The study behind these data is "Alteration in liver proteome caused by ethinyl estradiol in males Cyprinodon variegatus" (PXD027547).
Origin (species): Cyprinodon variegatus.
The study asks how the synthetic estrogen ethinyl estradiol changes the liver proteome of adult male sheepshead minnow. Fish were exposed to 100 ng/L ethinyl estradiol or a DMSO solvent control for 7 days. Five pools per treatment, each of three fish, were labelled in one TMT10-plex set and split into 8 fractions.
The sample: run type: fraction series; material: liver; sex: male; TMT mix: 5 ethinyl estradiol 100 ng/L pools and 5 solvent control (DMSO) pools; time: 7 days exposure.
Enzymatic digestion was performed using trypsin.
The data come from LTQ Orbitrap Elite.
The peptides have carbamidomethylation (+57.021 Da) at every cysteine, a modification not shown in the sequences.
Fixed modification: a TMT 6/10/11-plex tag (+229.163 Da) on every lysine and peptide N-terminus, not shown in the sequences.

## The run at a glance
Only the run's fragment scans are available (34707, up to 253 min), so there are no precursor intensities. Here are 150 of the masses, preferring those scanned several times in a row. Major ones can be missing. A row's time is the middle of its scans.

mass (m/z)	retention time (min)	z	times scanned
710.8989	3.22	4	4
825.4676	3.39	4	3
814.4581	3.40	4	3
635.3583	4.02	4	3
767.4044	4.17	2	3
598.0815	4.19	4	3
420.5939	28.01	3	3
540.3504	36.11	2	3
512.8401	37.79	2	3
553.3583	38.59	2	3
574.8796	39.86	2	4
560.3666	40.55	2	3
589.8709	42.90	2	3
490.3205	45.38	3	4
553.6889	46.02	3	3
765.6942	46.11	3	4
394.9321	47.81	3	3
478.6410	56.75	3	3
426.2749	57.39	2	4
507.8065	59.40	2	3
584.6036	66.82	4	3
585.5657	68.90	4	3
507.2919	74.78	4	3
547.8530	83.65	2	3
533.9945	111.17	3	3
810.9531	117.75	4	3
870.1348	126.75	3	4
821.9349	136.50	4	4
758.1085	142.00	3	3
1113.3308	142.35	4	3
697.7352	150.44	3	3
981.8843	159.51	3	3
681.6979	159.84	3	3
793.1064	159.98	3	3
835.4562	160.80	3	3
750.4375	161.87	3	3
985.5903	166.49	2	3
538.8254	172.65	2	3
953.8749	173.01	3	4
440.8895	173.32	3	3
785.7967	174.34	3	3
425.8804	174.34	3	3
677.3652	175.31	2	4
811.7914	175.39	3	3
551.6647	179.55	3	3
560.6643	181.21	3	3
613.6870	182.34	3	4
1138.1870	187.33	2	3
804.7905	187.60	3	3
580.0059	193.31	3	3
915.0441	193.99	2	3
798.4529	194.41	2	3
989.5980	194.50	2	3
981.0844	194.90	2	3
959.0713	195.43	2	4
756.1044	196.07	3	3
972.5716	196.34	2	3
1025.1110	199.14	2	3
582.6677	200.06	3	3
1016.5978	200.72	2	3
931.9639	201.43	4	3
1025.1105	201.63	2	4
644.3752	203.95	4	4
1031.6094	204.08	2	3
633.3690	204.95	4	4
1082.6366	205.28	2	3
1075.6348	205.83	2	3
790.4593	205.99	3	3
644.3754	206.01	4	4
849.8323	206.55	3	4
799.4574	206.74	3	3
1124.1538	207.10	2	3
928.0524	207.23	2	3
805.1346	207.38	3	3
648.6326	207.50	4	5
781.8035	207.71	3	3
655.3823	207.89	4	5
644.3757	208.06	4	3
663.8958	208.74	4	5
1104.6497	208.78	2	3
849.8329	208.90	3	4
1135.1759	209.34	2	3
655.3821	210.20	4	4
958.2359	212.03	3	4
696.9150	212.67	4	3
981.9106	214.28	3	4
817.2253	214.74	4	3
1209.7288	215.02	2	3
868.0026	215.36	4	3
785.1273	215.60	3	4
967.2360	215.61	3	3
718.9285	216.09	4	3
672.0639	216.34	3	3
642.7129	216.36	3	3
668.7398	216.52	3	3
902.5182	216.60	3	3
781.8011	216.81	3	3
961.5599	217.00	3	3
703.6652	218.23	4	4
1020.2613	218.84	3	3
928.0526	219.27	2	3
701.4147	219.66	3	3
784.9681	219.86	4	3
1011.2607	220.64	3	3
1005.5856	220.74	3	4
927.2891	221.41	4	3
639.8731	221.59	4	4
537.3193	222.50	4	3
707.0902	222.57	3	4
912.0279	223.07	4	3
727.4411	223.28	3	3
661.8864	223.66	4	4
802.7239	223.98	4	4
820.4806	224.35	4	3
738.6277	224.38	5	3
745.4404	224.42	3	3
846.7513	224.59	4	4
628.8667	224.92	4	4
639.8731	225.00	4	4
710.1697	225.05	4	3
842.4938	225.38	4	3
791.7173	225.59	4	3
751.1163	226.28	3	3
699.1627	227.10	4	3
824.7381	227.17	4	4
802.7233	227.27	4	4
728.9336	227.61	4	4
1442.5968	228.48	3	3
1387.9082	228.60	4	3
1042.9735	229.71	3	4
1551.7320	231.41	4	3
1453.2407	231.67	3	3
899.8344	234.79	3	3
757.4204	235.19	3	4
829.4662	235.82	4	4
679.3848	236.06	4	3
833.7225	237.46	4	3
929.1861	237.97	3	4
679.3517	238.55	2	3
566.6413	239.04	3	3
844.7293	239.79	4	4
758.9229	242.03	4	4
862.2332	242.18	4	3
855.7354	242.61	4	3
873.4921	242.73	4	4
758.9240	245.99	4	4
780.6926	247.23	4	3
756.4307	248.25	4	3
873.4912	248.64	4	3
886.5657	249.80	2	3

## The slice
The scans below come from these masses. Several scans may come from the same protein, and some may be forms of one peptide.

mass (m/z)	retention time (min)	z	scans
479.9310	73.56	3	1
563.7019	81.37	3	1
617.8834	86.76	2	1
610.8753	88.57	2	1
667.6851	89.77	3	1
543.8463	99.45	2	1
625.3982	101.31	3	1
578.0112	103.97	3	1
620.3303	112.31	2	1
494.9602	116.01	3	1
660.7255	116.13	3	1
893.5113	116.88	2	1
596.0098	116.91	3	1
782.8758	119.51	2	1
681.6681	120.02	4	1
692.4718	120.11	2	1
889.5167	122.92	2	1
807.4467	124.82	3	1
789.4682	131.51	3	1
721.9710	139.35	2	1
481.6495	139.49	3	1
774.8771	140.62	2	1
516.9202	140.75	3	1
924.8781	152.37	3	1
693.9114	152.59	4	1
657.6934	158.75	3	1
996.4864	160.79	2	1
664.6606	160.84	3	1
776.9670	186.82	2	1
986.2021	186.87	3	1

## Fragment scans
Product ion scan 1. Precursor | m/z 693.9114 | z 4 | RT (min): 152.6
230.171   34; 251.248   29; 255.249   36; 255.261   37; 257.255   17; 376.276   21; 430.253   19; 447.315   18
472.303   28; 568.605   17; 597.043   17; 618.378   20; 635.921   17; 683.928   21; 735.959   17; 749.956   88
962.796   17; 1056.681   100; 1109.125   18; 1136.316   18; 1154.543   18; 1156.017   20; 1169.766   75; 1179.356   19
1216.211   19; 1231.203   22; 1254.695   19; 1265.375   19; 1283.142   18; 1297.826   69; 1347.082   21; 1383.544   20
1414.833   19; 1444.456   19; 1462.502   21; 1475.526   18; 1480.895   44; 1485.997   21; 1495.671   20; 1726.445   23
Annotated peaks: [(376.276, "y_1+ +K"), (447.315, "y_2+ +A"), (618.378, "y_4+ +GN"), (472.303, "b_4++"), (1056.681, "b_5+ +L"), (1169.766, "b_6+ +L"), (1297.826, "b_7+ +Q"), (749.956, "b_9++ +SN"), (683.928, "b_8-H2O++"), (1480.895, "b_9-H2O+"), (230.171, "intact tag")]
Proposed sequence: VKEQLLQSNPVLEAFGNAK
Estimated confidence: very likely, 90%
Protein: Unconventional myosin-Ib (A0A3Q2C8I6)

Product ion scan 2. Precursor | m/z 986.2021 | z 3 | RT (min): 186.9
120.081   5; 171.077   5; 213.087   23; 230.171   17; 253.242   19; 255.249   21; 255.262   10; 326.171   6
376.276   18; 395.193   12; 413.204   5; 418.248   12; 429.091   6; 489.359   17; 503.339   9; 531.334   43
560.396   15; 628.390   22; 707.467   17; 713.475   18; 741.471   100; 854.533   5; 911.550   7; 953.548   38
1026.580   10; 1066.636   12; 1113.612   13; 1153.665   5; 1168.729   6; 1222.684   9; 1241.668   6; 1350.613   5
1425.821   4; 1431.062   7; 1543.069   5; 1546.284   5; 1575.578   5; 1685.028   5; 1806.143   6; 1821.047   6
Annotated peaks: [(376.276, "y_1+ +K"), (489.359, "y_2+ +L"), (560.396, "y_3+ +A"), (707.467, "y_4+ +F"), (854.533, "y_5+ +F"), (911.550, "y_6+ +G"), (1026.580, "y_7+ +D"), (1113.612, "y_8+ +S"), (1241.668, "y_9+ +Q"), (418.248, "b_2+ +TS"), (531.334, "b_3+ +L"), (628.390, "b_4+ +P"), (741.471, "b_5+ +L"), (953.548, "b_7+ +PD"), (1066.636, "b_8+ +L"), (1153.665, "b_9+ +S"), (1222.684, "b_10-H2O+"), (503.339, "a_3+"), (713.475, "a_5+"), (213.087, "int(PD)"), (326.171, "int(LPD)"), (413.204, "int(PDLS)"), (120.081, "Imm-F"), (230.171, "intact tag")]
Proposed sequence: TSLPLPDLSSVSTSTQSDGFFALK
Estimated confidence: near certain, 99%
Protein: Unconventional myosin-Ib (A0A3Q2C8I6)

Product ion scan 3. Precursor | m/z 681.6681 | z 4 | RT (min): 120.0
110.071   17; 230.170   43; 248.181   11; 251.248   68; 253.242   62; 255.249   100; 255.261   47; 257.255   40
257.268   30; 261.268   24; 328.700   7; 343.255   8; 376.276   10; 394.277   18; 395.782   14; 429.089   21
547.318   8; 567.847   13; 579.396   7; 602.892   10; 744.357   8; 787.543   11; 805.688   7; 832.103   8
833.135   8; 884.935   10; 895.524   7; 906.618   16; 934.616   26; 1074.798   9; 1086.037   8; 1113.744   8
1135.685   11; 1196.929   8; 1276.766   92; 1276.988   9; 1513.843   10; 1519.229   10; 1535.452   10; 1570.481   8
Annotated peaks: [(376.276, "y_1+ +K"), (395.782, "y_3++ +GK"), (567.847, "y_6++ +TQD"), (895.524, "y_12++"), (787.543, "b_3+ +KLS"), (394.277, "b_3++"), (934.616, "b_4+ +F"), (1276.766, "b_7+ +IND"), (906.618, "a_4+"), (230.170, "intact tag")]
Proposed sequence: KLSFINDLTVTQDGKK
Estimated confidence: very likely, 90%
Protein: Adipocyte plasma membrane-associated protein (A0A3Q2DY95)

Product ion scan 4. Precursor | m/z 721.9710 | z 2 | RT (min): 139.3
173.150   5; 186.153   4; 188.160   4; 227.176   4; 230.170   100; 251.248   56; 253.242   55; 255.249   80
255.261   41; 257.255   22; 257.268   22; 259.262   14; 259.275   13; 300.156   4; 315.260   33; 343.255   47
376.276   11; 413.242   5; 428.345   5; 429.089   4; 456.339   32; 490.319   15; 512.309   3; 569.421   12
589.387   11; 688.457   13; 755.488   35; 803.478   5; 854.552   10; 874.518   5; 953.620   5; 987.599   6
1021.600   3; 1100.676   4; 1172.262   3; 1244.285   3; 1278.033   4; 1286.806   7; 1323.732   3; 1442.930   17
Annotated peaks: [(376.276, "y_1+ +K"), (490.319, "y_2+ +N"), (589.387, "y_3+ +V"), (688.457, "y_4+ +V"), (803.478, "y_5+ +D"), (874.518, "y_6+ +A"), (987.599, "y_7+ +L"), (1100.676, "y_8+ +L"), (343.255, "b_1+ +I"), (456.339, "b_2+ +L"), (569.421, "b_3+ +L"), (755.488, "b_5+ +AD"), (854.552, "b_6+ +V"), (953.620, "b_7+ +V"), (315.260, "a_1+"), (428.345, "a_2+"), (1442.930, "parent+"), (300.156, "int(LAD)"), (413.242, "int(LLAD)"), (230.170, "intact tag")]
Proposed sequence: ILLADVVNK
Estimated confidence: near certain, 99%
Protein: Unconventional myosin-Ib (A0A3Q2C8I6)

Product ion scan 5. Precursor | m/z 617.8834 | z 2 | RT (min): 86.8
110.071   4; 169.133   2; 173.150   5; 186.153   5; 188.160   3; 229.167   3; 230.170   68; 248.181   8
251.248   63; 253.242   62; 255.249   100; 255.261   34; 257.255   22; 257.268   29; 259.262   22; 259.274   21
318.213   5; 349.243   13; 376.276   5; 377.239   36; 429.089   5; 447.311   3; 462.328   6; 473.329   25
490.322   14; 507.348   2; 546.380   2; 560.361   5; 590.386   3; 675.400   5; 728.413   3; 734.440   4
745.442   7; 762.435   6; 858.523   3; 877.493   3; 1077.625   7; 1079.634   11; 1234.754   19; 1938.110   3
Annotated peaks: [(376.276, "y_1+ +K"), (473.329, "y_2+ +P"), (560.361, "y_3+ +S"), (745.442, "y_5+ +QG"), (858.523, "y_6+ +I"), (377.239, "b_1+ +F"), (490.322, "b_2+ +I"), (675.400, "b_4+ +QG"), (762.435, "b_5+ +S"), (728.413, "y_5-NH3+"), (349.243, "a_1+"), (462.328, "a_2+"), (590.386, "a_3+"), (734.440, "a_5+"), (1234.754, "parent+"), (230.170, "intact tag")]
Proposed sequence: FIQGSPK
Estimated confidence: very likely, 85%
Protein: Unconventional myosin-Ib (A0A3Q2C8I6)

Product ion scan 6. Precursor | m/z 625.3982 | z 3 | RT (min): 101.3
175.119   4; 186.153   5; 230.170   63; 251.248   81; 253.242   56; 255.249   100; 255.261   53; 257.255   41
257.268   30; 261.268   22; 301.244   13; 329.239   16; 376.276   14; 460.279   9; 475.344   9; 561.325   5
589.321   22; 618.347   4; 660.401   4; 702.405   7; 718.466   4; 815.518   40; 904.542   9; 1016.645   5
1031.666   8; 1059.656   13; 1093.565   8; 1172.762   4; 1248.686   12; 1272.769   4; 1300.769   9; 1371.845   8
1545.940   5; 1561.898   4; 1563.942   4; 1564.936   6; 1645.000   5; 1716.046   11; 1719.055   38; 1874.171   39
Annotated peaks: [(376.276, "y_1+ +K"), (475.344, "y_2+ +V"), (718.466, "y_5+ +GSV"), (815.518, "y_6+ +P"), (1545.940, "y_10+"), (329.239, "b_1+ +V"), (460.279, "b_2+ +M"), (589.321, "b_3+ +E"), (702.405, "b_4+ +I"), (1059.656, "b_5+ +K"), (1300.769, "b_8+ +PGS"), (301.244, "a_1+"), (561.325, "a_3+"), (1031.666, "a_5+"), (1272.769, "a_8+"), (1874.171, "parent+"), (230.170, "intact tag")]
Proposed sequence: VMEIKPGSVVK
Estimated confidence: near certain, 99%
Protein: Peroxisomal sarcosine oxidase (A0A3Q2CPC8)

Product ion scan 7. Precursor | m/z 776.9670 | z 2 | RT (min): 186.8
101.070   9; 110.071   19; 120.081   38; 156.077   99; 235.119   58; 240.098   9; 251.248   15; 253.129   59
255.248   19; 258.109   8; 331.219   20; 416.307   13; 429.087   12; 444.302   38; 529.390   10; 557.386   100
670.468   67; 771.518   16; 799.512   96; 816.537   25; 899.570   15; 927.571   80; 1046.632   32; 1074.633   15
Annotated peaks: [(156.077, "y_1+ +H"), (253.129, "y_2+ +P"), (331.219, "b_1+ +T"), (444.302, "b_2+ +L"), (557.386, "b_3+ +L"), (670.468, "b_4+ +L"), (799.512, "b_5+ +E"), (927.571, "b_6+ +Q"), (1074.633, "b_7+ +F"), (235.119, "y_2-H2O+"), (416.307, "a_2+"), (529.390, "a_3+"), (771.518, "a_5+"), (899.570, "a_6+"), (240.098, "int(EQ-H2O)"), (258.109, "int(EQ)"), (101.070, "Imm-Q"), (110.071, "Imm-H"), (120.081, "Imm-F")]
Proposed sequence: TLLLEQFILPH
Estimated confidence: near certain, 99%
Protein: Peroxisomal sarcosine oxidase (A0A3Q2CPC8)

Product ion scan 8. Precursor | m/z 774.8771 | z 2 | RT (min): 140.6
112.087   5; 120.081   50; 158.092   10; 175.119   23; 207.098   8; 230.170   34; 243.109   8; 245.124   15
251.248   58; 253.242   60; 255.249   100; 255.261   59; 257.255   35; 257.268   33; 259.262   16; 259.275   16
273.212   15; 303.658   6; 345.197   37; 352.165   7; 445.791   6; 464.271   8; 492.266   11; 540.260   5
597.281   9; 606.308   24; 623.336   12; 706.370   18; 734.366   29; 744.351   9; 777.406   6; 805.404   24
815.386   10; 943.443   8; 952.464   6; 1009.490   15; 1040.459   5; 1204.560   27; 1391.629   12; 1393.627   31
Annotated peaks: [(175.119, "y_1+ +R"), (540.260, "y_4+ +FMS"), (597.281, "y_5+ +G"), (744.351, "y_6+ +F"), (815.386, "y_7+ +A"), (943.443, "y_8+ +Q"), (1204.560, "y_10+ +FN"), (345.197, "b_1+ +D"), (492.266, "b_2+ +F"), (606.308, "b_3+ +N"), (734.366, "b_4+ +Q"), (805.404, "b_5+ +A"), (952.464, "b_6+ +F"), (1009.490, "b_7+ +G"), (158.092, "y_1-NH3+"), (245.124, "y_2-NH3+"), (1040.459, "y_9-NH3+"), (464.271, "a_2+"), (706.370, "a_4+"), (777.406, "a_5+"), (352.165, "int(FGF)"), (112.087, "Imm-R-NH3"), (120.081, "Imm-F"), (230.170, "intact tag")]
Proposed sequence: DFNQAFGFMSR
Estimated confidence: near certain, 99%
Protein: Pterin-4-alpha-carbinolamine dehydratase (A0A3Q2CG52)

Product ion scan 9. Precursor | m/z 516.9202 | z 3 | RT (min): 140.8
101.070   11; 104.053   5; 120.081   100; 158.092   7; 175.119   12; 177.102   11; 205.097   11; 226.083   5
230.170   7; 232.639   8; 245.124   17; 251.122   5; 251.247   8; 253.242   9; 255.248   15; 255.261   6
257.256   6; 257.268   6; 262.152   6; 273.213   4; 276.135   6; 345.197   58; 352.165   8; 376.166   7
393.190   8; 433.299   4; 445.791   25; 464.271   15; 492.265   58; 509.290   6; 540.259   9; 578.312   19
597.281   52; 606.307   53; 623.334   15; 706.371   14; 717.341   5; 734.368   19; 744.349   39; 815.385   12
Same neutral mass as scan 8, in a different charge state and at about the same time. Recurring here: scan 8's b_2+, b_3+, b_4+, y_1+, y_4+, y_5+, y_6+ and y_7+.
Annotated peaks: [(175.119, "y_1+ +R"), (262.152, "y_2+ +S"), (393.190, "y_3+ +M"), (540.259, "y_4+ +F"), (597.281, "y_5+ +G"), (744.349, "y_6+ +F"), (815.385, "y_7+ +A"), (345.197, "b_1+ +D"), (492.265, "b_2+ +F"), (606.307, "b_3+ +N"), (734.368, "b_4+ +Q"), (158.092, "y_1-NH3+"), (245.124, "y_2-NH3+"), (376.166, "y_3-NH3+"), (717.341, "b_4-NH3+"), (464.271, "a_2+"), (578.312, "a_3+"), (706.371, "a_4+"), (177.102, "int(FG-CO)"), (205.097, "int(FG)"), (276.135, "int(AFG)"), (352.165, "int(FGF)"), (101.070, "Imm-Q"), (104.053, "Imm-M"), (120.081, "Imm-F"), (230.170, "intact tag")]
Proposed sequence: DFNQAFGFMSR
Estimated confidence: near certain, 99%
Protein: Pterin-4-alpha-carbinolamine dehydratase (A0A3Q2CG52)

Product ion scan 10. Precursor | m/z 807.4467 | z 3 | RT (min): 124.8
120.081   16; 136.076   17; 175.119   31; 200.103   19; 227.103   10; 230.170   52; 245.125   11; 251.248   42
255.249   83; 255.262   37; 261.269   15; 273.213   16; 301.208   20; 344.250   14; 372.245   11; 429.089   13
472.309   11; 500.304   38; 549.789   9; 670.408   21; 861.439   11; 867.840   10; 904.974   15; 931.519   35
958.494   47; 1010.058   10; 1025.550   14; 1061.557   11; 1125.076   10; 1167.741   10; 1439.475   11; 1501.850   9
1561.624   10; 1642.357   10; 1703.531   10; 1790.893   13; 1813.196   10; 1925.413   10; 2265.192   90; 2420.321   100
Annotated peaks: [(175.119, "y_1+ +R"), (861.439, "y_9+"), (958.494, "y_10+ +P"), (301.208, "b_1+ +A"), (372.245, "b_2+ +A"), (500.304, "b_3+ +Q"), (670.408, "b_5+ +LG"), (931.519, "b_8+ +FGG"), (245.125, "y_2-NH3+"), (273.213, "a_1+"), (344.250, "a_2+"), (472.309, "a_3+"), (2420.321, "parent+"), (120.081, "Imm-F"), (136.076, "Imm-Y"), (230.170, "intact tag")]
Proposed sequence: AAQLGFGGIYVRPEVGGSGLSR
Estimated confidence: very likely, 90%
Protein: Isobutyryl-CoA dehydrogenase, mitochondrial (A0A3Q2CB17)

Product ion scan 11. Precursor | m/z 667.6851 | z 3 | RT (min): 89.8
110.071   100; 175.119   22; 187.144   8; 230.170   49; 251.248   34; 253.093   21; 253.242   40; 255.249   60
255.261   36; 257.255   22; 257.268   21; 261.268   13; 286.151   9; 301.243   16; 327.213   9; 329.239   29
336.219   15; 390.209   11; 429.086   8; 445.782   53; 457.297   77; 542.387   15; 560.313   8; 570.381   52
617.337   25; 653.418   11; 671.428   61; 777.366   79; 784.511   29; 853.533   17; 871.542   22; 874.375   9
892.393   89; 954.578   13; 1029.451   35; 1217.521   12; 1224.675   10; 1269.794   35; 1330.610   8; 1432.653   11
Annotated peaks: [(175.119, "y_1+ +R"), (390.209, "y_3+ +SQ"), (560.313, "y_5+ +GL"), (617.337, "y_6+ +G"), (777.366, "y_7+ +C"), (892.393, "y_8+ +D"), (1029.451, "y_9+ +H"), (1217.521, "y_11+ +ST"), (1330.610, "y_12+ +L"), (329.239, "b_1+ +V"), (457.297, "b_2+ +Q"), (570.381, "b_3+ +I"), (671.428, "b_4+ +T"), (784.511, "b_5+ +L"), (871.542, "b_6+ +S"), (1224.675, "b_9+ +THD"), (286.151, "y_2-NH3+"), (874.375, "y_8-H2O+"), (653.418, "b_4-H2O+"), (853.533, "b_6-H2O+"), (954.578, "b_7-H2O+"), (301.243, "a_1+"), (542.387, "a_3+"), (253.093, "int(HD)"), (110.071, "Imm-H"), (230.170, "intact tag")]
Proposed sequence: VQITLSTHDCGGLSQR
Estimated confidence: near certain, 99%
Protein: Pterin-4-alpha-carbinolamine dehydratase (A0A3Q2CG52)

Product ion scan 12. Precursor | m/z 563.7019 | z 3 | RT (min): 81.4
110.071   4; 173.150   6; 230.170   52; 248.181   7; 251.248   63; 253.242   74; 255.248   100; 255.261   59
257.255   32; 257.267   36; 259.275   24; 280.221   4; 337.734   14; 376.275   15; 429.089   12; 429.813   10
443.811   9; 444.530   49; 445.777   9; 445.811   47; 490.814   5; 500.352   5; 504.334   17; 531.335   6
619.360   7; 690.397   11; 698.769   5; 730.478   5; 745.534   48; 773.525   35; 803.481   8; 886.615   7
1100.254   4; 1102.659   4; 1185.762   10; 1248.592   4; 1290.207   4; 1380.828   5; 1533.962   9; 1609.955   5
Annotated peaks: [(376.275, "y_1+ +K"), (504.334, "y_2+ +Q"), (619.360, "y_3+ +D"), (690.397, "y_4+ +A"), (803.481, "y_5+ +L"), (1102.659, "y_8+ +SVI"), (337.734, "b_2++ +KS"), (773.525, "b_3+ +V"), (886.615, "b_4+ +I"), (443.811, "b_4++"), (500.352, "b_5++ +L"), (1185.762, "b_7+ +AD"), (745.534, "a_3+"), (230.170, "intact tag")]
Proposed sequence: KSVILADQK
Estimated confidence: near certain, 99%
Protein: Unconventional myosin-Ib (A0A3Q2C8I6)

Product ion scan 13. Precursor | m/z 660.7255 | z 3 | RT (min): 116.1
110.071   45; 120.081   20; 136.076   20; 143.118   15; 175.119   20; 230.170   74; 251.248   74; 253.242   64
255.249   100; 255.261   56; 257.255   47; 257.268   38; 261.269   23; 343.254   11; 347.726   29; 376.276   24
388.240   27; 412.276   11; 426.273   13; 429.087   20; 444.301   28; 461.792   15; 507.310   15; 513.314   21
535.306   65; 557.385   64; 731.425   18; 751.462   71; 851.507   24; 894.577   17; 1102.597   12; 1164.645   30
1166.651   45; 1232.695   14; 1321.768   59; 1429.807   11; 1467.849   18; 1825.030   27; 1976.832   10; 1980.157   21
Annotated peaks: [(175.119, "y_1+ +R"), (513.314, "y_4+ +PIQ"), (851.507, "y_7+ +PLQ"), (388.240, "b_2+ +SA"), (535.306, "b_3+ +F"), (731.425, "b_5+ +PV"), (1467.849, "b_11+"), (1232.695, "y_10-NH3+"), (1321.768, "b_10-H2O+"), (507.310, "a_3+"), (1980.157, "parent+"), (120.081, "Imm-F"), (230.170, "intact tag")]
Proposed sequence: SAFPVLERPLQPIQR
Estimated confidence: very likely, 90%
Protein: methylcrotonoyl-CoA carboxylase (A0A3Q2ED15)

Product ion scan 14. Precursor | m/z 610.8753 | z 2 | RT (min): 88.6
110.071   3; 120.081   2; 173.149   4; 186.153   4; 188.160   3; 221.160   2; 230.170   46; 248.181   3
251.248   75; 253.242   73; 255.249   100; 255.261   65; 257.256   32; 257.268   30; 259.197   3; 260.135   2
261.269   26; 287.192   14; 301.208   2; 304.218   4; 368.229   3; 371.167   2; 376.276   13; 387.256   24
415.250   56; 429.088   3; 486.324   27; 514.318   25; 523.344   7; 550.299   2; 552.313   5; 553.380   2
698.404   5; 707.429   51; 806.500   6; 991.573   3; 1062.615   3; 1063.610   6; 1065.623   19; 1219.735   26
Annotated peaks: [(376.276, "y_1+ +K"), (523.344, "y_2+ +F"), (707.429, "y_4+ +PS"), (806.500, "y_5+ +V"), (287.192, "b_1+ +G"), (415.250, "b_2+ +Q"), (514.318, "b_3+ +V"), (698.404, "b_5+ +PS"), (259.197, "a_1+"), (387.256, "a_2+"), (486.324, "a_3+"), (120.081, "Imm-F"), (230.170, "intact tag")]
Proposed sequence: GQVPSFK
Estimated confidence: likely, 75%
Protein: Glutathione S-transferase rho (A0A3Q2E7M0), if the peptide is right

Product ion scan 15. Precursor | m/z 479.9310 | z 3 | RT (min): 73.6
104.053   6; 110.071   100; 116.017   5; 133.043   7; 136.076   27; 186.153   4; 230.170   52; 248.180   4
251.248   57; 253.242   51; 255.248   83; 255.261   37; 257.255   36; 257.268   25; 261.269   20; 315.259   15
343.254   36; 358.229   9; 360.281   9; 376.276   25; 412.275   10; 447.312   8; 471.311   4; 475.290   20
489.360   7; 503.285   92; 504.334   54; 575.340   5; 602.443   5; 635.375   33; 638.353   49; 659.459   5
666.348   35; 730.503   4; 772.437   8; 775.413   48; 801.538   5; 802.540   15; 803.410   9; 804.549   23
Annotated peaks: [(376.276, "y_1+ +K"), (447.312, "y_2+ +A"), (504.334, "y_3+ +G"), (635.375, "y_4+ +M"), (772.437, "y_5+ +H"), (343.254, "b_1+ +I"), (503.285, "b_2+ +C"), (666.348, "b_3+ +Y"), (803.410, "b_4+ +H"), (315.259, "a_1+"), (475.290, "a_2+"), (638.353, "a_3+"), (775.413, "a_4+"), (104.053, "Imm-M"), (110.071, "Imm-H"), (133.043, "Imm-C(cam)"), (136.076, "Imm-Y"), (230.170, "intact tag")]
Proposed sequence: ICYHMGAK
Estimated confidence: near certain, 99%
Protein: Peroxisomal sarcosine oxidase (A0A3Q2CPC8)

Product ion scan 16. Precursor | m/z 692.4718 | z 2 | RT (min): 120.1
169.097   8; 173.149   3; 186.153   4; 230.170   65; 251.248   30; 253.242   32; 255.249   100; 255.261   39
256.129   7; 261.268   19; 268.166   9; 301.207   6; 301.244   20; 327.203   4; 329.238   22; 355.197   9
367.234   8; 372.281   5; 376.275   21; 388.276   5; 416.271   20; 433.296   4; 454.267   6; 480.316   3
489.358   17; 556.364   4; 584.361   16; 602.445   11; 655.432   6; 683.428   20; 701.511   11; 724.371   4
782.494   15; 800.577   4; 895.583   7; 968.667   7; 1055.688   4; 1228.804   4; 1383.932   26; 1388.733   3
Annotated peaks: [(376.275, "y_1+ +K"), (489.358, "y_2+ +I"), (602.445, "y_3+ +I"), (701.511, "y_4+ +V"), (800.577, "y_5+ +V"), (968.667, "y_7+ +PA"), (329.238, "b_1+ +V"), (416.271, "b_2+ +S"), (584.361, "b_4+ +PA"), (683.428, "b_5+ +V"), (782.494, "b_6+ +V"), (895.583, "b_7+ +I"), (301.244, "a_1+"), (388.276, "a_2+"), (556.364, "a_4+"), (655.432, "a_5+"), (1383.932, "parent+"), (256.129, "int(SPA)"), (268.166, "int(PAV)"), (355.197, "int(SPAV)"), (367.234, "int(PAVV)"), (480.316, "int(PAVVI)"), (230.170, "intact tag")]
Proposed sequence: VSPAVVIIK
Estimated confidence: near certain, 99%
Protein: allantoinase (A0A3Q2G0D7)

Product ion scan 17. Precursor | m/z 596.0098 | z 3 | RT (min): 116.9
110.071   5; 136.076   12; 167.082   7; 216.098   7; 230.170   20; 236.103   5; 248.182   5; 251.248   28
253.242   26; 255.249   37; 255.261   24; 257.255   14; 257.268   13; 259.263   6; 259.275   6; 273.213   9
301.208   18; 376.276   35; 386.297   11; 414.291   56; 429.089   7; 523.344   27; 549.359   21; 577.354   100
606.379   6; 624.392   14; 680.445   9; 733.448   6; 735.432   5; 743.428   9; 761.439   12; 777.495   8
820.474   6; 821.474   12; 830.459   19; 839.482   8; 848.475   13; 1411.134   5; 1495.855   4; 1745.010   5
Annotated peaks: [(376.276, "y_1+ +K"), (523.344, "y_2+ +F"), (624.392, "y_3+ +T"), (839.482, "y_5+ +SQ"), (301.208, "b_1+ +A"), (414.291, "b_2+ +L"), (577.354, "b_3+ +Y"), (761.439, "b_5+ +PS"), (848.475, "b_6+ +S"), (606.379, "y_3-H2O+"), (821.474, "y_5-H2O+"), (743.428, "b_5-H2O+"), (830.459, "b_6-H2O+"), (273.213, "a_1+"), (386.297, "a_2+"), (549.359, "a_3+"), (733.448, "a_5+"), (820.474, "a_6+"), (216.098, "int(SQ)"), (136.076, "Imm-Y"), (230.170, "intact tag")]
Proposed sequence: ALYPSSVSQTFK
Estimated confidence: near certain, 99%
Protein: Unconventional myosin-Ib (A0A3Q2C8I6)

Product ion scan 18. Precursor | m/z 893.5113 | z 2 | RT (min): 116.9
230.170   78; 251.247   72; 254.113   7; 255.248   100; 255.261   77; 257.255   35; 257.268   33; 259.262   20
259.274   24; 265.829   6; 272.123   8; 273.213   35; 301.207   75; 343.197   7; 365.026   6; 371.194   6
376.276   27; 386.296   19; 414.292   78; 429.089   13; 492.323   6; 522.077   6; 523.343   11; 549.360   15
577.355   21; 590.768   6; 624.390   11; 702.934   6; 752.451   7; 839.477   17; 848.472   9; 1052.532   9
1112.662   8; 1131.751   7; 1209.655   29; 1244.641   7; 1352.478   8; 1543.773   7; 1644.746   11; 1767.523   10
The same neutral mass as scan 17, at another charge and at about the same time. Recurring here: that scan's b_1+, b_2+, b_3+, b_6+, y_1+, y_2+, y_3+ and y_5+.
Annotated peaks: [(376.276, "y_1+ +K"), (523.343, "y_2+ +F"), (624.390, "y_3+ +T"), (752.451, "y_4+ +Q"), (839.477, "y_5+ +S"), (301.207, "b_1+ +A"), (414.292, "b_2+ +L"), (577.355, "b_3+ +Y"), (848.472, "b_6+ +PSS"), (273.213, "a_1+"), (386.296, "a_2+"), (549.360, "a_3+"), (254.113, "int(PSS-H2O)"), (272.123, "int(PSS)"), (371.194, "int(PSSV)"), (230.170, "intact tag")]
Proposed sequence: ALYPSSVSQTFK
Estimated confidence: near certain, 99%
Protein: Unconventional myosin-Ib (A0A3Q2C8I6)

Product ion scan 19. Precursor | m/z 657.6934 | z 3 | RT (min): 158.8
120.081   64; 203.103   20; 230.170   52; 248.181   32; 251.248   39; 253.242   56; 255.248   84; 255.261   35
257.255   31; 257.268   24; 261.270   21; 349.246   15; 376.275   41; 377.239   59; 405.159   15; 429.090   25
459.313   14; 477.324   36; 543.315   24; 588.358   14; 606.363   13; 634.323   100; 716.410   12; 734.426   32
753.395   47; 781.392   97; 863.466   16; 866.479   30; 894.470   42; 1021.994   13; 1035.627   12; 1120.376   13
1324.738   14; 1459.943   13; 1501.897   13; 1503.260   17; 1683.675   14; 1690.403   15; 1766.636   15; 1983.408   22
Annotated peaks: [(376.275, "y_1+ +K"), (477.324, "y_2+ +T"), (606.363, "y_3+ +E"), (734.426, "y_5+ +GA"), (863.466, "y_6+ +E"), (377.239, "b_1+ +F"), (634.323, "b_3+ +PC"), (781.392, "b_4+ +F"), (894.470, "b_5+ +L"), (459.313, "y_2-H2O+"), (588.358, "y_3-H2O+"), (716.410, "y_5-H2O+"), (349.246, "a_1+"), (753.395, "a_4+"), (866.479, "a_5+"), (405.159, "int(PCF)"), (120.081, "Imm-F"), (230.170, "intact tag")]
Proposed sequence: FPCFLLTEGAETK
Estimated confidence: near certain, 99%
Protein: Peroxisomal sarcosine oxidase (A0A3Q2CPC8)

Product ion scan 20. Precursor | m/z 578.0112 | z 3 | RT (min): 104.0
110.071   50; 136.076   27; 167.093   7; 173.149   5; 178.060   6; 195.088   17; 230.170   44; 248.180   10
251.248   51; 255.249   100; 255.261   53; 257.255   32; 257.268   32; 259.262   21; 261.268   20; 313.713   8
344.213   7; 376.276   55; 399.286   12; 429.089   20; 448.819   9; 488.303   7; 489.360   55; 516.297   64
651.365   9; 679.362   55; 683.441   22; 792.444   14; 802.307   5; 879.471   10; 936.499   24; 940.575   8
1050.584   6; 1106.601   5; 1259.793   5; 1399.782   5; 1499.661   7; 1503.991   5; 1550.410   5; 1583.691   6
Annotated peaks: [(376.276, "y_1+ +K"), (489.360, "y_2+ +L"), (313.713, "y_3++ +H"), (683.441, "y_4+ +G"), (940.575, "y_7+ +SGL"), (344.213, "b_1+ +N"), (516.297, "b_3+ +TA"), (679.362, "b_4+ +Y"), (792.444, "b_5+ +L"), (879.471, "b_6+ +S"), (936.499, "b_7+ +G"), (1106.601, "b_9+ +LG"), (488.303, "a_3+"), (651.365, "a_4+"), (167.093, "int(GH-CO)"), (195.088, "int(GH)"), (110.071, "Imm-H"), (136.076, "Imm-Y"), (230.170, "intact tag")]
Proposed sequence: NTAYLSGLGHLK
Estimated confidence: near certain, 99%
Protein: allantoinase (A0A3Q2G0D7)

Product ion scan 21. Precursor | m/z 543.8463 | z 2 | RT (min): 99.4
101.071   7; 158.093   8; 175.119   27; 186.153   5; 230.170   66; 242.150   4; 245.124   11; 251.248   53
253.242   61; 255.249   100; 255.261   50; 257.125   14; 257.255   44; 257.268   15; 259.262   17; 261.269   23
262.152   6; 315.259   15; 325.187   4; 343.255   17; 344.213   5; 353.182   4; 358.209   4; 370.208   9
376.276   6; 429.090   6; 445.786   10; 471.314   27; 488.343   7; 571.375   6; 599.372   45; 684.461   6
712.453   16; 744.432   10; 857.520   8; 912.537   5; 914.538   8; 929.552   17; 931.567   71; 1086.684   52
Annotated peaks: [(175.119, "y_1+ +R"), (262.152, "y_2+ +S"), (744.432, "y_6+"), (343.255, "b_1+ +I"), (471.314, "b_2+ +Q"), (599.372, "b_3+ +Q"), (712.453, "b_4+ +I"), (158.093, "y_1-NH3+"), (245.124, "y_2-NH3+"), (358.209, "y_3-NH3+"), (315.259, "a_1+"), (571.375, "a_3+"), (684.461, "a_4+"), (1086.684, "parent+"), (370.208, "int(QQI)"), (101.071, "Imm-Q"), (230.170, "intact tag")]
Proposed sequence: IQQILSR
Estimated confidence: very likely, 90%
Protein: allantoinase (A0A3Q2G0D7)

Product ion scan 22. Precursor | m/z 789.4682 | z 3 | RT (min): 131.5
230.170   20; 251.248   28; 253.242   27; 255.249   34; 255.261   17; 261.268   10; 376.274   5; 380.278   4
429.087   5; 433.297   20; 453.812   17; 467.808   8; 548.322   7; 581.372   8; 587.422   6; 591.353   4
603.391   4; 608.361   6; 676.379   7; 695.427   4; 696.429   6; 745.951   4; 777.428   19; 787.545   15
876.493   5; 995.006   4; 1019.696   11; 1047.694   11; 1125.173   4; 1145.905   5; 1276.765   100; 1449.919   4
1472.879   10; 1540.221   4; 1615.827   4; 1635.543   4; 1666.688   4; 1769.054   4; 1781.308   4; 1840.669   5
Relative to scan 3, the neutral mass is about 357.26 Da lighter. Shared peaks include that scan's b_3+, b_7+ and y_1+.
Annotated peaks: [(376.274, "y_1+ +K"), (433.297, "y_2+ +G"), (548.322, "y_3+ +D"), (676.379, "y_4+ +Q"), (777.428, "y_5+ +T"), (876.493, "y_6+ +V"), (587.422, "b_1+ +K"), (787.545, "b_3+ +LS"), (467.808, "b_4++ +F"), (1047.694, "b_5+ +I"), (581.372, "b_6++ +N"), (1276.765, "b_7+ +D"), (695.427, "b_8++ +L"), (745.951, "b_9++ +T"), (1472.879, "b_9-H2O+"), (1019.696, "a_5+"), (230.170, "intact tag")]
Proposed sequence: KLSFINDLTVTQDGK
Estimated confidence: near certain, 99%
Protein: Adipocyte plasma membrane-associated protein (A0A3Q2DY95)

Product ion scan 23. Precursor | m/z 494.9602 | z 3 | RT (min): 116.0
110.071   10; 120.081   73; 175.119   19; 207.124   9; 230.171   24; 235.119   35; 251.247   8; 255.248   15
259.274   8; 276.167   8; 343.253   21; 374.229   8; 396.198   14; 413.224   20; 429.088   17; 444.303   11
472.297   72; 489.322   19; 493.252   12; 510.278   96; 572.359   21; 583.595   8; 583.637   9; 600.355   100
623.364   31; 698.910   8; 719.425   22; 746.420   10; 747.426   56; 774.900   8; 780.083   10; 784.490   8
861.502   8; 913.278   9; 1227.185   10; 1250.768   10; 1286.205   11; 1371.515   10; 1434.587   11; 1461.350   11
Annotated peaks: [(175.119, "y_1+ +R"), (276.167, "y_2+ +T"), (413.224, "y_3+ +H"), (510.278, "y_4+ +P"), (623.364, "y_5+ +L"), (343.253, "b_1+ +L"), (472.297, "b_2+ +E"), (600.355, "b_3+ +Q"), (747.426, "b_4+ +F"), (396.198, "y_3-NH3+"), (493.252, "y_4-NH3+"), (719.425, "y_6-NH3+"), (444.303, "a_2+"), (572.359, "a_3+"), (207.124, "int(PH-CO)"), (235.119, "int(PH)"), (110.071, "Imm-H"), (120.081, "Imm-F"), (230.171, "intact tag")]
Proposed sequence: LEQFILPHTR
Estimated confidence: near certain, 99%
Protein: Peroxisomal sarcosine oxidase (A0A3Q2CPC8)

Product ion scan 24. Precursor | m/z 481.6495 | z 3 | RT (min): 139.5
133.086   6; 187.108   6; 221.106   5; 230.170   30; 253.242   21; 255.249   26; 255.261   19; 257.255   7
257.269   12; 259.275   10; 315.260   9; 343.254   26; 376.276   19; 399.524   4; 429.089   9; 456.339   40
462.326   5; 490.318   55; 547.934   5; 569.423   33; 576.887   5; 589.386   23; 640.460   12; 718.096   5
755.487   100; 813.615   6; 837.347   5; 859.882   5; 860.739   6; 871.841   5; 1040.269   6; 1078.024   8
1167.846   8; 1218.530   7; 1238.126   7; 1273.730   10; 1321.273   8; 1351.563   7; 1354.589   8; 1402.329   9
Same neutral mass as scan 4, in a different charge state and at about the same time. Shared peaks include that scan's b_1+, b_2+, b_3+, b_5+, y_1+, y_2+ and y_3+.
Annotated peaks: [(376.276, "y_1+ +K"), (490.318, "y_2+ +N"), (589.386, "y_3+ +V"), (343.254, "b_1+ +I"), (456.339, "b_2+ +L"), (569.423, "b_3+ +L"), (640.460, "b_4+ +A"), (755.487, "b_5+ +D"), (315.260, "a_1+"), (230.170, "intact tag")]
Proposed sequence: ILLADVVNK
Estimated confidence: near certain, 99%
Protein: Unconventional myosin-Ib (A0A3Q2C8I6)

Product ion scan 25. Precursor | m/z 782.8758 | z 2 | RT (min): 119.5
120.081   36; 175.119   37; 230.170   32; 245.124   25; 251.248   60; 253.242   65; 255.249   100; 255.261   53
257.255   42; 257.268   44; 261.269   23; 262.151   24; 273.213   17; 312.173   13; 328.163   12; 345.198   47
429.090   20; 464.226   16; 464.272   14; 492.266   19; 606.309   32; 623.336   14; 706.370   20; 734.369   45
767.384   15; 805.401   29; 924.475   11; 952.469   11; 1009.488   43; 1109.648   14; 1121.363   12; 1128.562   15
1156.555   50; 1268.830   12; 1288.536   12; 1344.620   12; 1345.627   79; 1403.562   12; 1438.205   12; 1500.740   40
Compared with scan 8, this peptide measures about 16.00 Da heavier. Recurring here: scan 8's b_1+, b_2+, b_3+, b_4+, b_5+, b_6+, b_7+ and y_1+.
Annotated peaks: [(175.119, "y_1+ +R"), (262.151, "y_2+ +S"), (345.198, "b_1+ +D"), (492.266, "b_2+ +F"), (606.309, "b_3+ +N"), (734.369, "b_4+ +Q"), (805.401, "b_5+ +A"), (952.469, "b_6+ +F"), (1009.488, "b_7+ +G"), (1156.555, "b_8+ +F"), (245.124, "y_2-NH3+"), (767.384, "y_7-CH4SO+"), (464.272, "a_2+"), (706.370, "a_4+"), (924.475, "a_6+"), (1128.562, "a_8+"), (120.081, "Imm-F"), (230.170, "intact tag")]
Proposed sequence: DFNQAFGFM[+15.9949]SR
Estimated confidence: near certain, 99%
Protein: Pterin-4-alpha-carbinolamine dehydratase (A0A3Q2CG52)

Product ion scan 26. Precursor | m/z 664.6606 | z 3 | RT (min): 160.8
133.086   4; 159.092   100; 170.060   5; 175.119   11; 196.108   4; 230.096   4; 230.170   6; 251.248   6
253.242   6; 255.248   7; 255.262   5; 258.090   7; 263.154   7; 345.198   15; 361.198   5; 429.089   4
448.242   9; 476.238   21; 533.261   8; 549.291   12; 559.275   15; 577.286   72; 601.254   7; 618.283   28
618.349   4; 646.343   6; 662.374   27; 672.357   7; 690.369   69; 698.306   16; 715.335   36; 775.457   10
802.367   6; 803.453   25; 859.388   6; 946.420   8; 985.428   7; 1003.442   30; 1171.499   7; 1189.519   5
Annotated peaks: [(175.119, "y_1+ +R"), (361.198, "y_2+ +W"), (618.283, "y_4+ +PC"), (715.335, "y_5+ +P"), (802.367, "y_6+ +S"), (859.388, "y_7+ +G"), (946.420, "y_8+ +S"), (1003.442, "y_9+ +G"), (1189.519, "y_10+ +W"), (345.198, "b_1+ +D"), (476.238, "b_2+ +M"), (577.286, "b_3+ +T"), (690.369, "b_4+ +L"), (803.453, "b_5+ +L"), (601.254, "y_4-NH3+"), (698.306, "y_5-NH3+"), (985.428, "y_9-H2O+"), (559.275, "b_3-H2O+"), (672.357, "b_4-H2O+"), (448.242, "a_2+"), (549.291, "a_3+"), (662.374, "a_4+"), (775.457, "a_5+"), (230.096, "int(PC-CO)"), (258.090, "int(PC)"), (159.092, "Imm-W"), (230.170, "intact tag")]
Proposed sequence: DMTLLWGSGSPPCWR
Estimated confidence: near certain, 99%
Protein: Glutathione S-transferase rho (A0A3Q2E7M0)

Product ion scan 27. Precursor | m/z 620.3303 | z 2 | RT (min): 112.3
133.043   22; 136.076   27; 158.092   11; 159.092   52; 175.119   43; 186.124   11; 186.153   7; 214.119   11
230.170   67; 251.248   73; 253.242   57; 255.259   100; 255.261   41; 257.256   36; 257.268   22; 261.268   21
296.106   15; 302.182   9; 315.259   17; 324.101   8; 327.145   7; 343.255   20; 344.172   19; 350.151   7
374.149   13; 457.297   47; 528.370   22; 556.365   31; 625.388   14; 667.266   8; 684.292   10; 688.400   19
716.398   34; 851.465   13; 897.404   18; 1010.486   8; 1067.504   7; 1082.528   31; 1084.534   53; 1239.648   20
Annotated peaks: [(175.119, "y_1+ +R"), (684.292, "y_4+ +CYW"), (897.404, "y_6+ +NV"), (343.255, "b_1+ +I"), (457.297, "b_2+ +N"), (556.365, "b_3+ +V"), (716.398, "b_4+ +C"), (158.092, "y_1-NH3+"), (344.172, "y_2-NH3+"), (667.266, "y_4-NH3+"), (315.259, "a_1+"), (528.370, "a_3+"), (688.400, "a_4+"), (1239.648, "parent+"), (374.149, "int(NVC)"), (133.043, "Imm-C(cam)"), (136.076, "Imm-Y"), (159.092, "Imm-W"), (230.170, "intact tag")]
Proposed sequence: INVCYWR
Estimated confidence: near certain, 99%
Protein: Peroxisomal sarcosine oxidase (A0A3Q2CPC8)

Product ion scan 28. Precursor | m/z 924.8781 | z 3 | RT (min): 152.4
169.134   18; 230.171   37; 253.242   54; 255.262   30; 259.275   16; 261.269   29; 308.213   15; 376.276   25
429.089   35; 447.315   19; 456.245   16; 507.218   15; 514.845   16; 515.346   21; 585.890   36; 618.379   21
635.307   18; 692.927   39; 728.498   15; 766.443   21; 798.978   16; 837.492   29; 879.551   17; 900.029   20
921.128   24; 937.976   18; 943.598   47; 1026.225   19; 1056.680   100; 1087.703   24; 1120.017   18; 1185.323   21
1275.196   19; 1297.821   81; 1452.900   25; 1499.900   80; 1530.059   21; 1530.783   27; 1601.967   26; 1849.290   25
The same neutral mass as scan 1, at another charge and at about the same time. The peaks in common include scan 1's b_5+, b_7+, y_1+, y_2+ and y_4+.
Annotated peaks: [(376.276, "y_1+ +K"), (447.315, "y_2+ +A"), (618.379, "y_4+ +GN"), (943.598, "b_4+"), (1056.680, "b_5+ +L"), (1297.821, "b_7+ +LQ"), (692.927, "b_8++ +S"), (230.171, "intact tag")]
Proposed sequence: VKEQLLQSNPVLEAFGNAK
Estimated confidence: very likely, 90%
Protein: Unconventional myosin-Ib (A0A3Q2C8I6)

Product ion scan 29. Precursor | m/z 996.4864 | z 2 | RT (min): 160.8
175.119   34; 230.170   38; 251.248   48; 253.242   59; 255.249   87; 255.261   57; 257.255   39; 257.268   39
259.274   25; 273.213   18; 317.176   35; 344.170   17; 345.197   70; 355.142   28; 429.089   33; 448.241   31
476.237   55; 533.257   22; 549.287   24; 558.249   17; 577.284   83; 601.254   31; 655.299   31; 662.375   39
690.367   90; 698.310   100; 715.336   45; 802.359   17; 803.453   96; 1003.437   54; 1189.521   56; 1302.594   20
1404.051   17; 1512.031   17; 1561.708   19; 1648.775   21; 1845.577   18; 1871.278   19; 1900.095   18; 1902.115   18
The same neutral mass as scan 26, in a different charge state and at about the same time. Recurring here: scan 26's b_3+, b_4+, b_5+, y_1+, y_5+, y_6+, y_9+ and y_10+.
Annotated peaks: [(175.119, "y_1+ +R"), (715.336, "y_5+"), (802.359, "y_6+ +S"), (1003.437, "y_9+ +GSG"), (1189.521, "y_10+ +W"), (1302.594, "y_11+ +L"), (345.197, "b_1+ +D"), (476.237, "b_2+ +M"), (577.284, "b_3+ +T"), (690.367, "b_4+ +L"), (803.453, "b_5+ +L"), (344.170, "y_2-NH3+"), (601.254, "y_4-NH3+"), (698.310, "y_5-NH3+"), (448.241, "a_2+"), (549.287, "a_3+"), (662.375, "a_4+"), (355.142, "int(PPC)"), (230.170, "intact tag")]
Proposed sequence: DMTLLWGSGSPPCWR
Estimated confidence: near certain, 99%
Protein: Glutathione S-transferase rho (A0A3Q2E7M0)

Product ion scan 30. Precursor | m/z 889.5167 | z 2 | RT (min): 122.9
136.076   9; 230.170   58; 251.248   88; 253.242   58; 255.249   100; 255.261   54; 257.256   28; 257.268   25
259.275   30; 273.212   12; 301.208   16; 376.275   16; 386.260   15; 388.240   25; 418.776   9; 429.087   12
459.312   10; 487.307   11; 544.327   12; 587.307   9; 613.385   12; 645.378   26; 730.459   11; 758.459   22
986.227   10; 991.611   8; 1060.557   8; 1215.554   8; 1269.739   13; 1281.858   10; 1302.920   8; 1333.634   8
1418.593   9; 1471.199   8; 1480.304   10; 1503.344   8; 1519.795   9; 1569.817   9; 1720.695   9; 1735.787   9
Annotated peaks: [(376.275, "y_1+ +K"), (301.208, "b_1+ +A"), (388.240, "b_2+ +S"), (487.307, "b_3+ +V"), (544.327, "b_4+ +G"), (645.378, "b_5+ +T"), (758.459, "b_6+ +L"), (1060.557, "b_9+ +MGN"), (273.212, "a_1+"), (459.312, "a_3+"), (230.170, "intact tag")]
Proposed sequence: ASVGTLMGNLQTK
Estimated confidence: near certain, 99%
Protein: Unconventional myosin-Ib (A0A3Q2C8I6)

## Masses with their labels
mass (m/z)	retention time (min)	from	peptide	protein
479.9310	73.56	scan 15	ICYHMGAK	Peroxisomal sarcosine oxidase (A0A3Q2CPC8)
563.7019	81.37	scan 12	KSVILADQK	Unconventional myosin-Ib (A0A3Q2C8I6)
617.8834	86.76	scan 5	FIQGSPK	Unconventional myosin-Ib (A0A3Q2C8I6)
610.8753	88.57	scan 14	GQVPSFK (uncertain)	Glutathione S-transferase rho (A0A3Q2E7M0), if the peptide is right
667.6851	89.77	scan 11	VQITLSTHDCGGLSQR	Pterin-4-alpha-carbinolamine dehydratase (A0A3Q2CG52)
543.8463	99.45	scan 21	IQQILSR	allantoinase (A0A3Q2G0D7)
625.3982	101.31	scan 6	VMEIKPGSVVK	Peroxisomal sarcosine oxidase (A0A3Q2CPC8)
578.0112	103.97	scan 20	NTAYLSGLGHLK	allantoinase (A0A3Q2G0D7)
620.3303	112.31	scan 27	INVCYWR	Peroxisomal sarcosine oxidase (A0A3Q2CPC8)
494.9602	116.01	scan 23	LEQFILPHTR	Peroxisomal sarcosine oxidase (A0A3Q2CPC8)
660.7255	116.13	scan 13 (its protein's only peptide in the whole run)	SAFPVLERPLQPIQR	methylcrotonoyl-CoA carboxylase (A0A3Q2ED15) (rests on one peptide)
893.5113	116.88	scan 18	ALYPSSVSQTFK	Unconventional myosin-Ib (A0A3Q2C8I6)
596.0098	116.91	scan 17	ALYPSSVSQTFK	Unconventional myosin-Ib (A0A3Q2C8I6)
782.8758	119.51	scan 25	DFNQAFGFM[+15.9949]SR	Pterin-4-alpha-carbinolamine dehydratase (A0A3Q2CG52)
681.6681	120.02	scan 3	KLSFINDLTVTQDGKK	Adipocyte plasma membrane-associated protein (A0A3Q2DY95)
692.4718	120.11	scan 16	VSPAVVIIK	allantoinase (A0A3Q2G0D7)
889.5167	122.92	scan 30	ASVGTLMGNLQTK	Unconventional myosin-Ib (A0A3Q2C8I6)
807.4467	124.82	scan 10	AAQLGFGGIYVRPEVGGSGLSR	Isobutyryl-CoA dehydrogenase, mitochondrial (A0A3Q2CB17)
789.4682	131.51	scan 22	KLSFINDLTVTQDGK	Adipocyte plasma membrane-associated protein (A0A3Q2DY95)
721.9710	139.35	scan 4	ILLADVVNK	Unconventional myosin-Ib (A0A3Q2C8I6)
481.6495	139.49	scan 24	ILLADVVNK	Unconventional myosin-Ib (A0A3Q2C8I6)
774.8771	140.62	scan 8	DFNQAFGFMSR	Pterin-4-alpha-carbinolamine dehydratase (A0A3Q2CG52)
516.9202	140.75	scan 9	DFNQAFGFMSR	Pterin-4-alpha-carbinolamine dehydratase (A0A3Q2CG52)
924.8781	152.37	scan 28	VKEQLLQSNPVLEAFGNAK	Unconventional myosin-Ib (A0A3Q2C8I6)
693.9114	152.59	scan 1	VKEQLLQSNPVLEAFGNAK	Unconventional myosin-Ib (A0A3Q2C8I6)
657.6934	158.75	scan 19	FPCFLLTEGAETK	Peroxisomal sarcosine oxidase (A0A3Q2CPC8)
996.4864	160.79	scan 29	DMTLLWGSGSPPCWR	Glutathione S-transferase rho (A0A3Q2E7M0)
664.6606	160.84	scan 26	DMTLLWGSGSPPCWR	Glutathione S-transferase rho (A0A3Q2E7M0)
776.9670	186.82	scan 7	TLLLEQFILPH	Peroxisomal sarcosine oxidase (A0A3Q2CPC8)
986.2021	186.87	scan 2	TSLPLPDLSSVSTSTQSDGFFALK	Unconventional myosin-Ib (A0A3Q2C8I6)

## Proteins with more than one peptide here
- Scans 1, 2, 4, 5, 12, 17, 18, 24, 28 and 30: 7 peptides of Unconventional myosin-Ib (A0A3Q2C8I6). These scans cover residues 135-153, 573-585, 983-994, 1017-1025, 1043-1051, 1057-1080 and 1141-1147 of its 1170 residues.
- Scans 3 and 22: 2 peptides of Adipocyte plasma membrane-associated protein (A0A3Q2DY95). These scans cover residues 182-197 of its 358 residues.
- Scans 6, 7, 15, 19, 23 and 27: 6 peptides of Peroxisomal sarcosine oxidase (A0A3Q2CPC8). These scans cover residues 32-44, 174-184, 223-229, 242-254 and 271-278 of its 388 residues.
- Scans 8, 9, 11 and 25: 2 peptides of Pterin-4-alpha-carbinolamine dehydratase (A0A3Q2CG52). These scans cover residues 42-52 and 73-88 of its 102 residues.
- Scans 16, 20 and 21: 3 peptides of allantoinase (A0A3Q2G0D7). These scans cover residues 21-29, 33-39 and 369-380 of its 460 residues.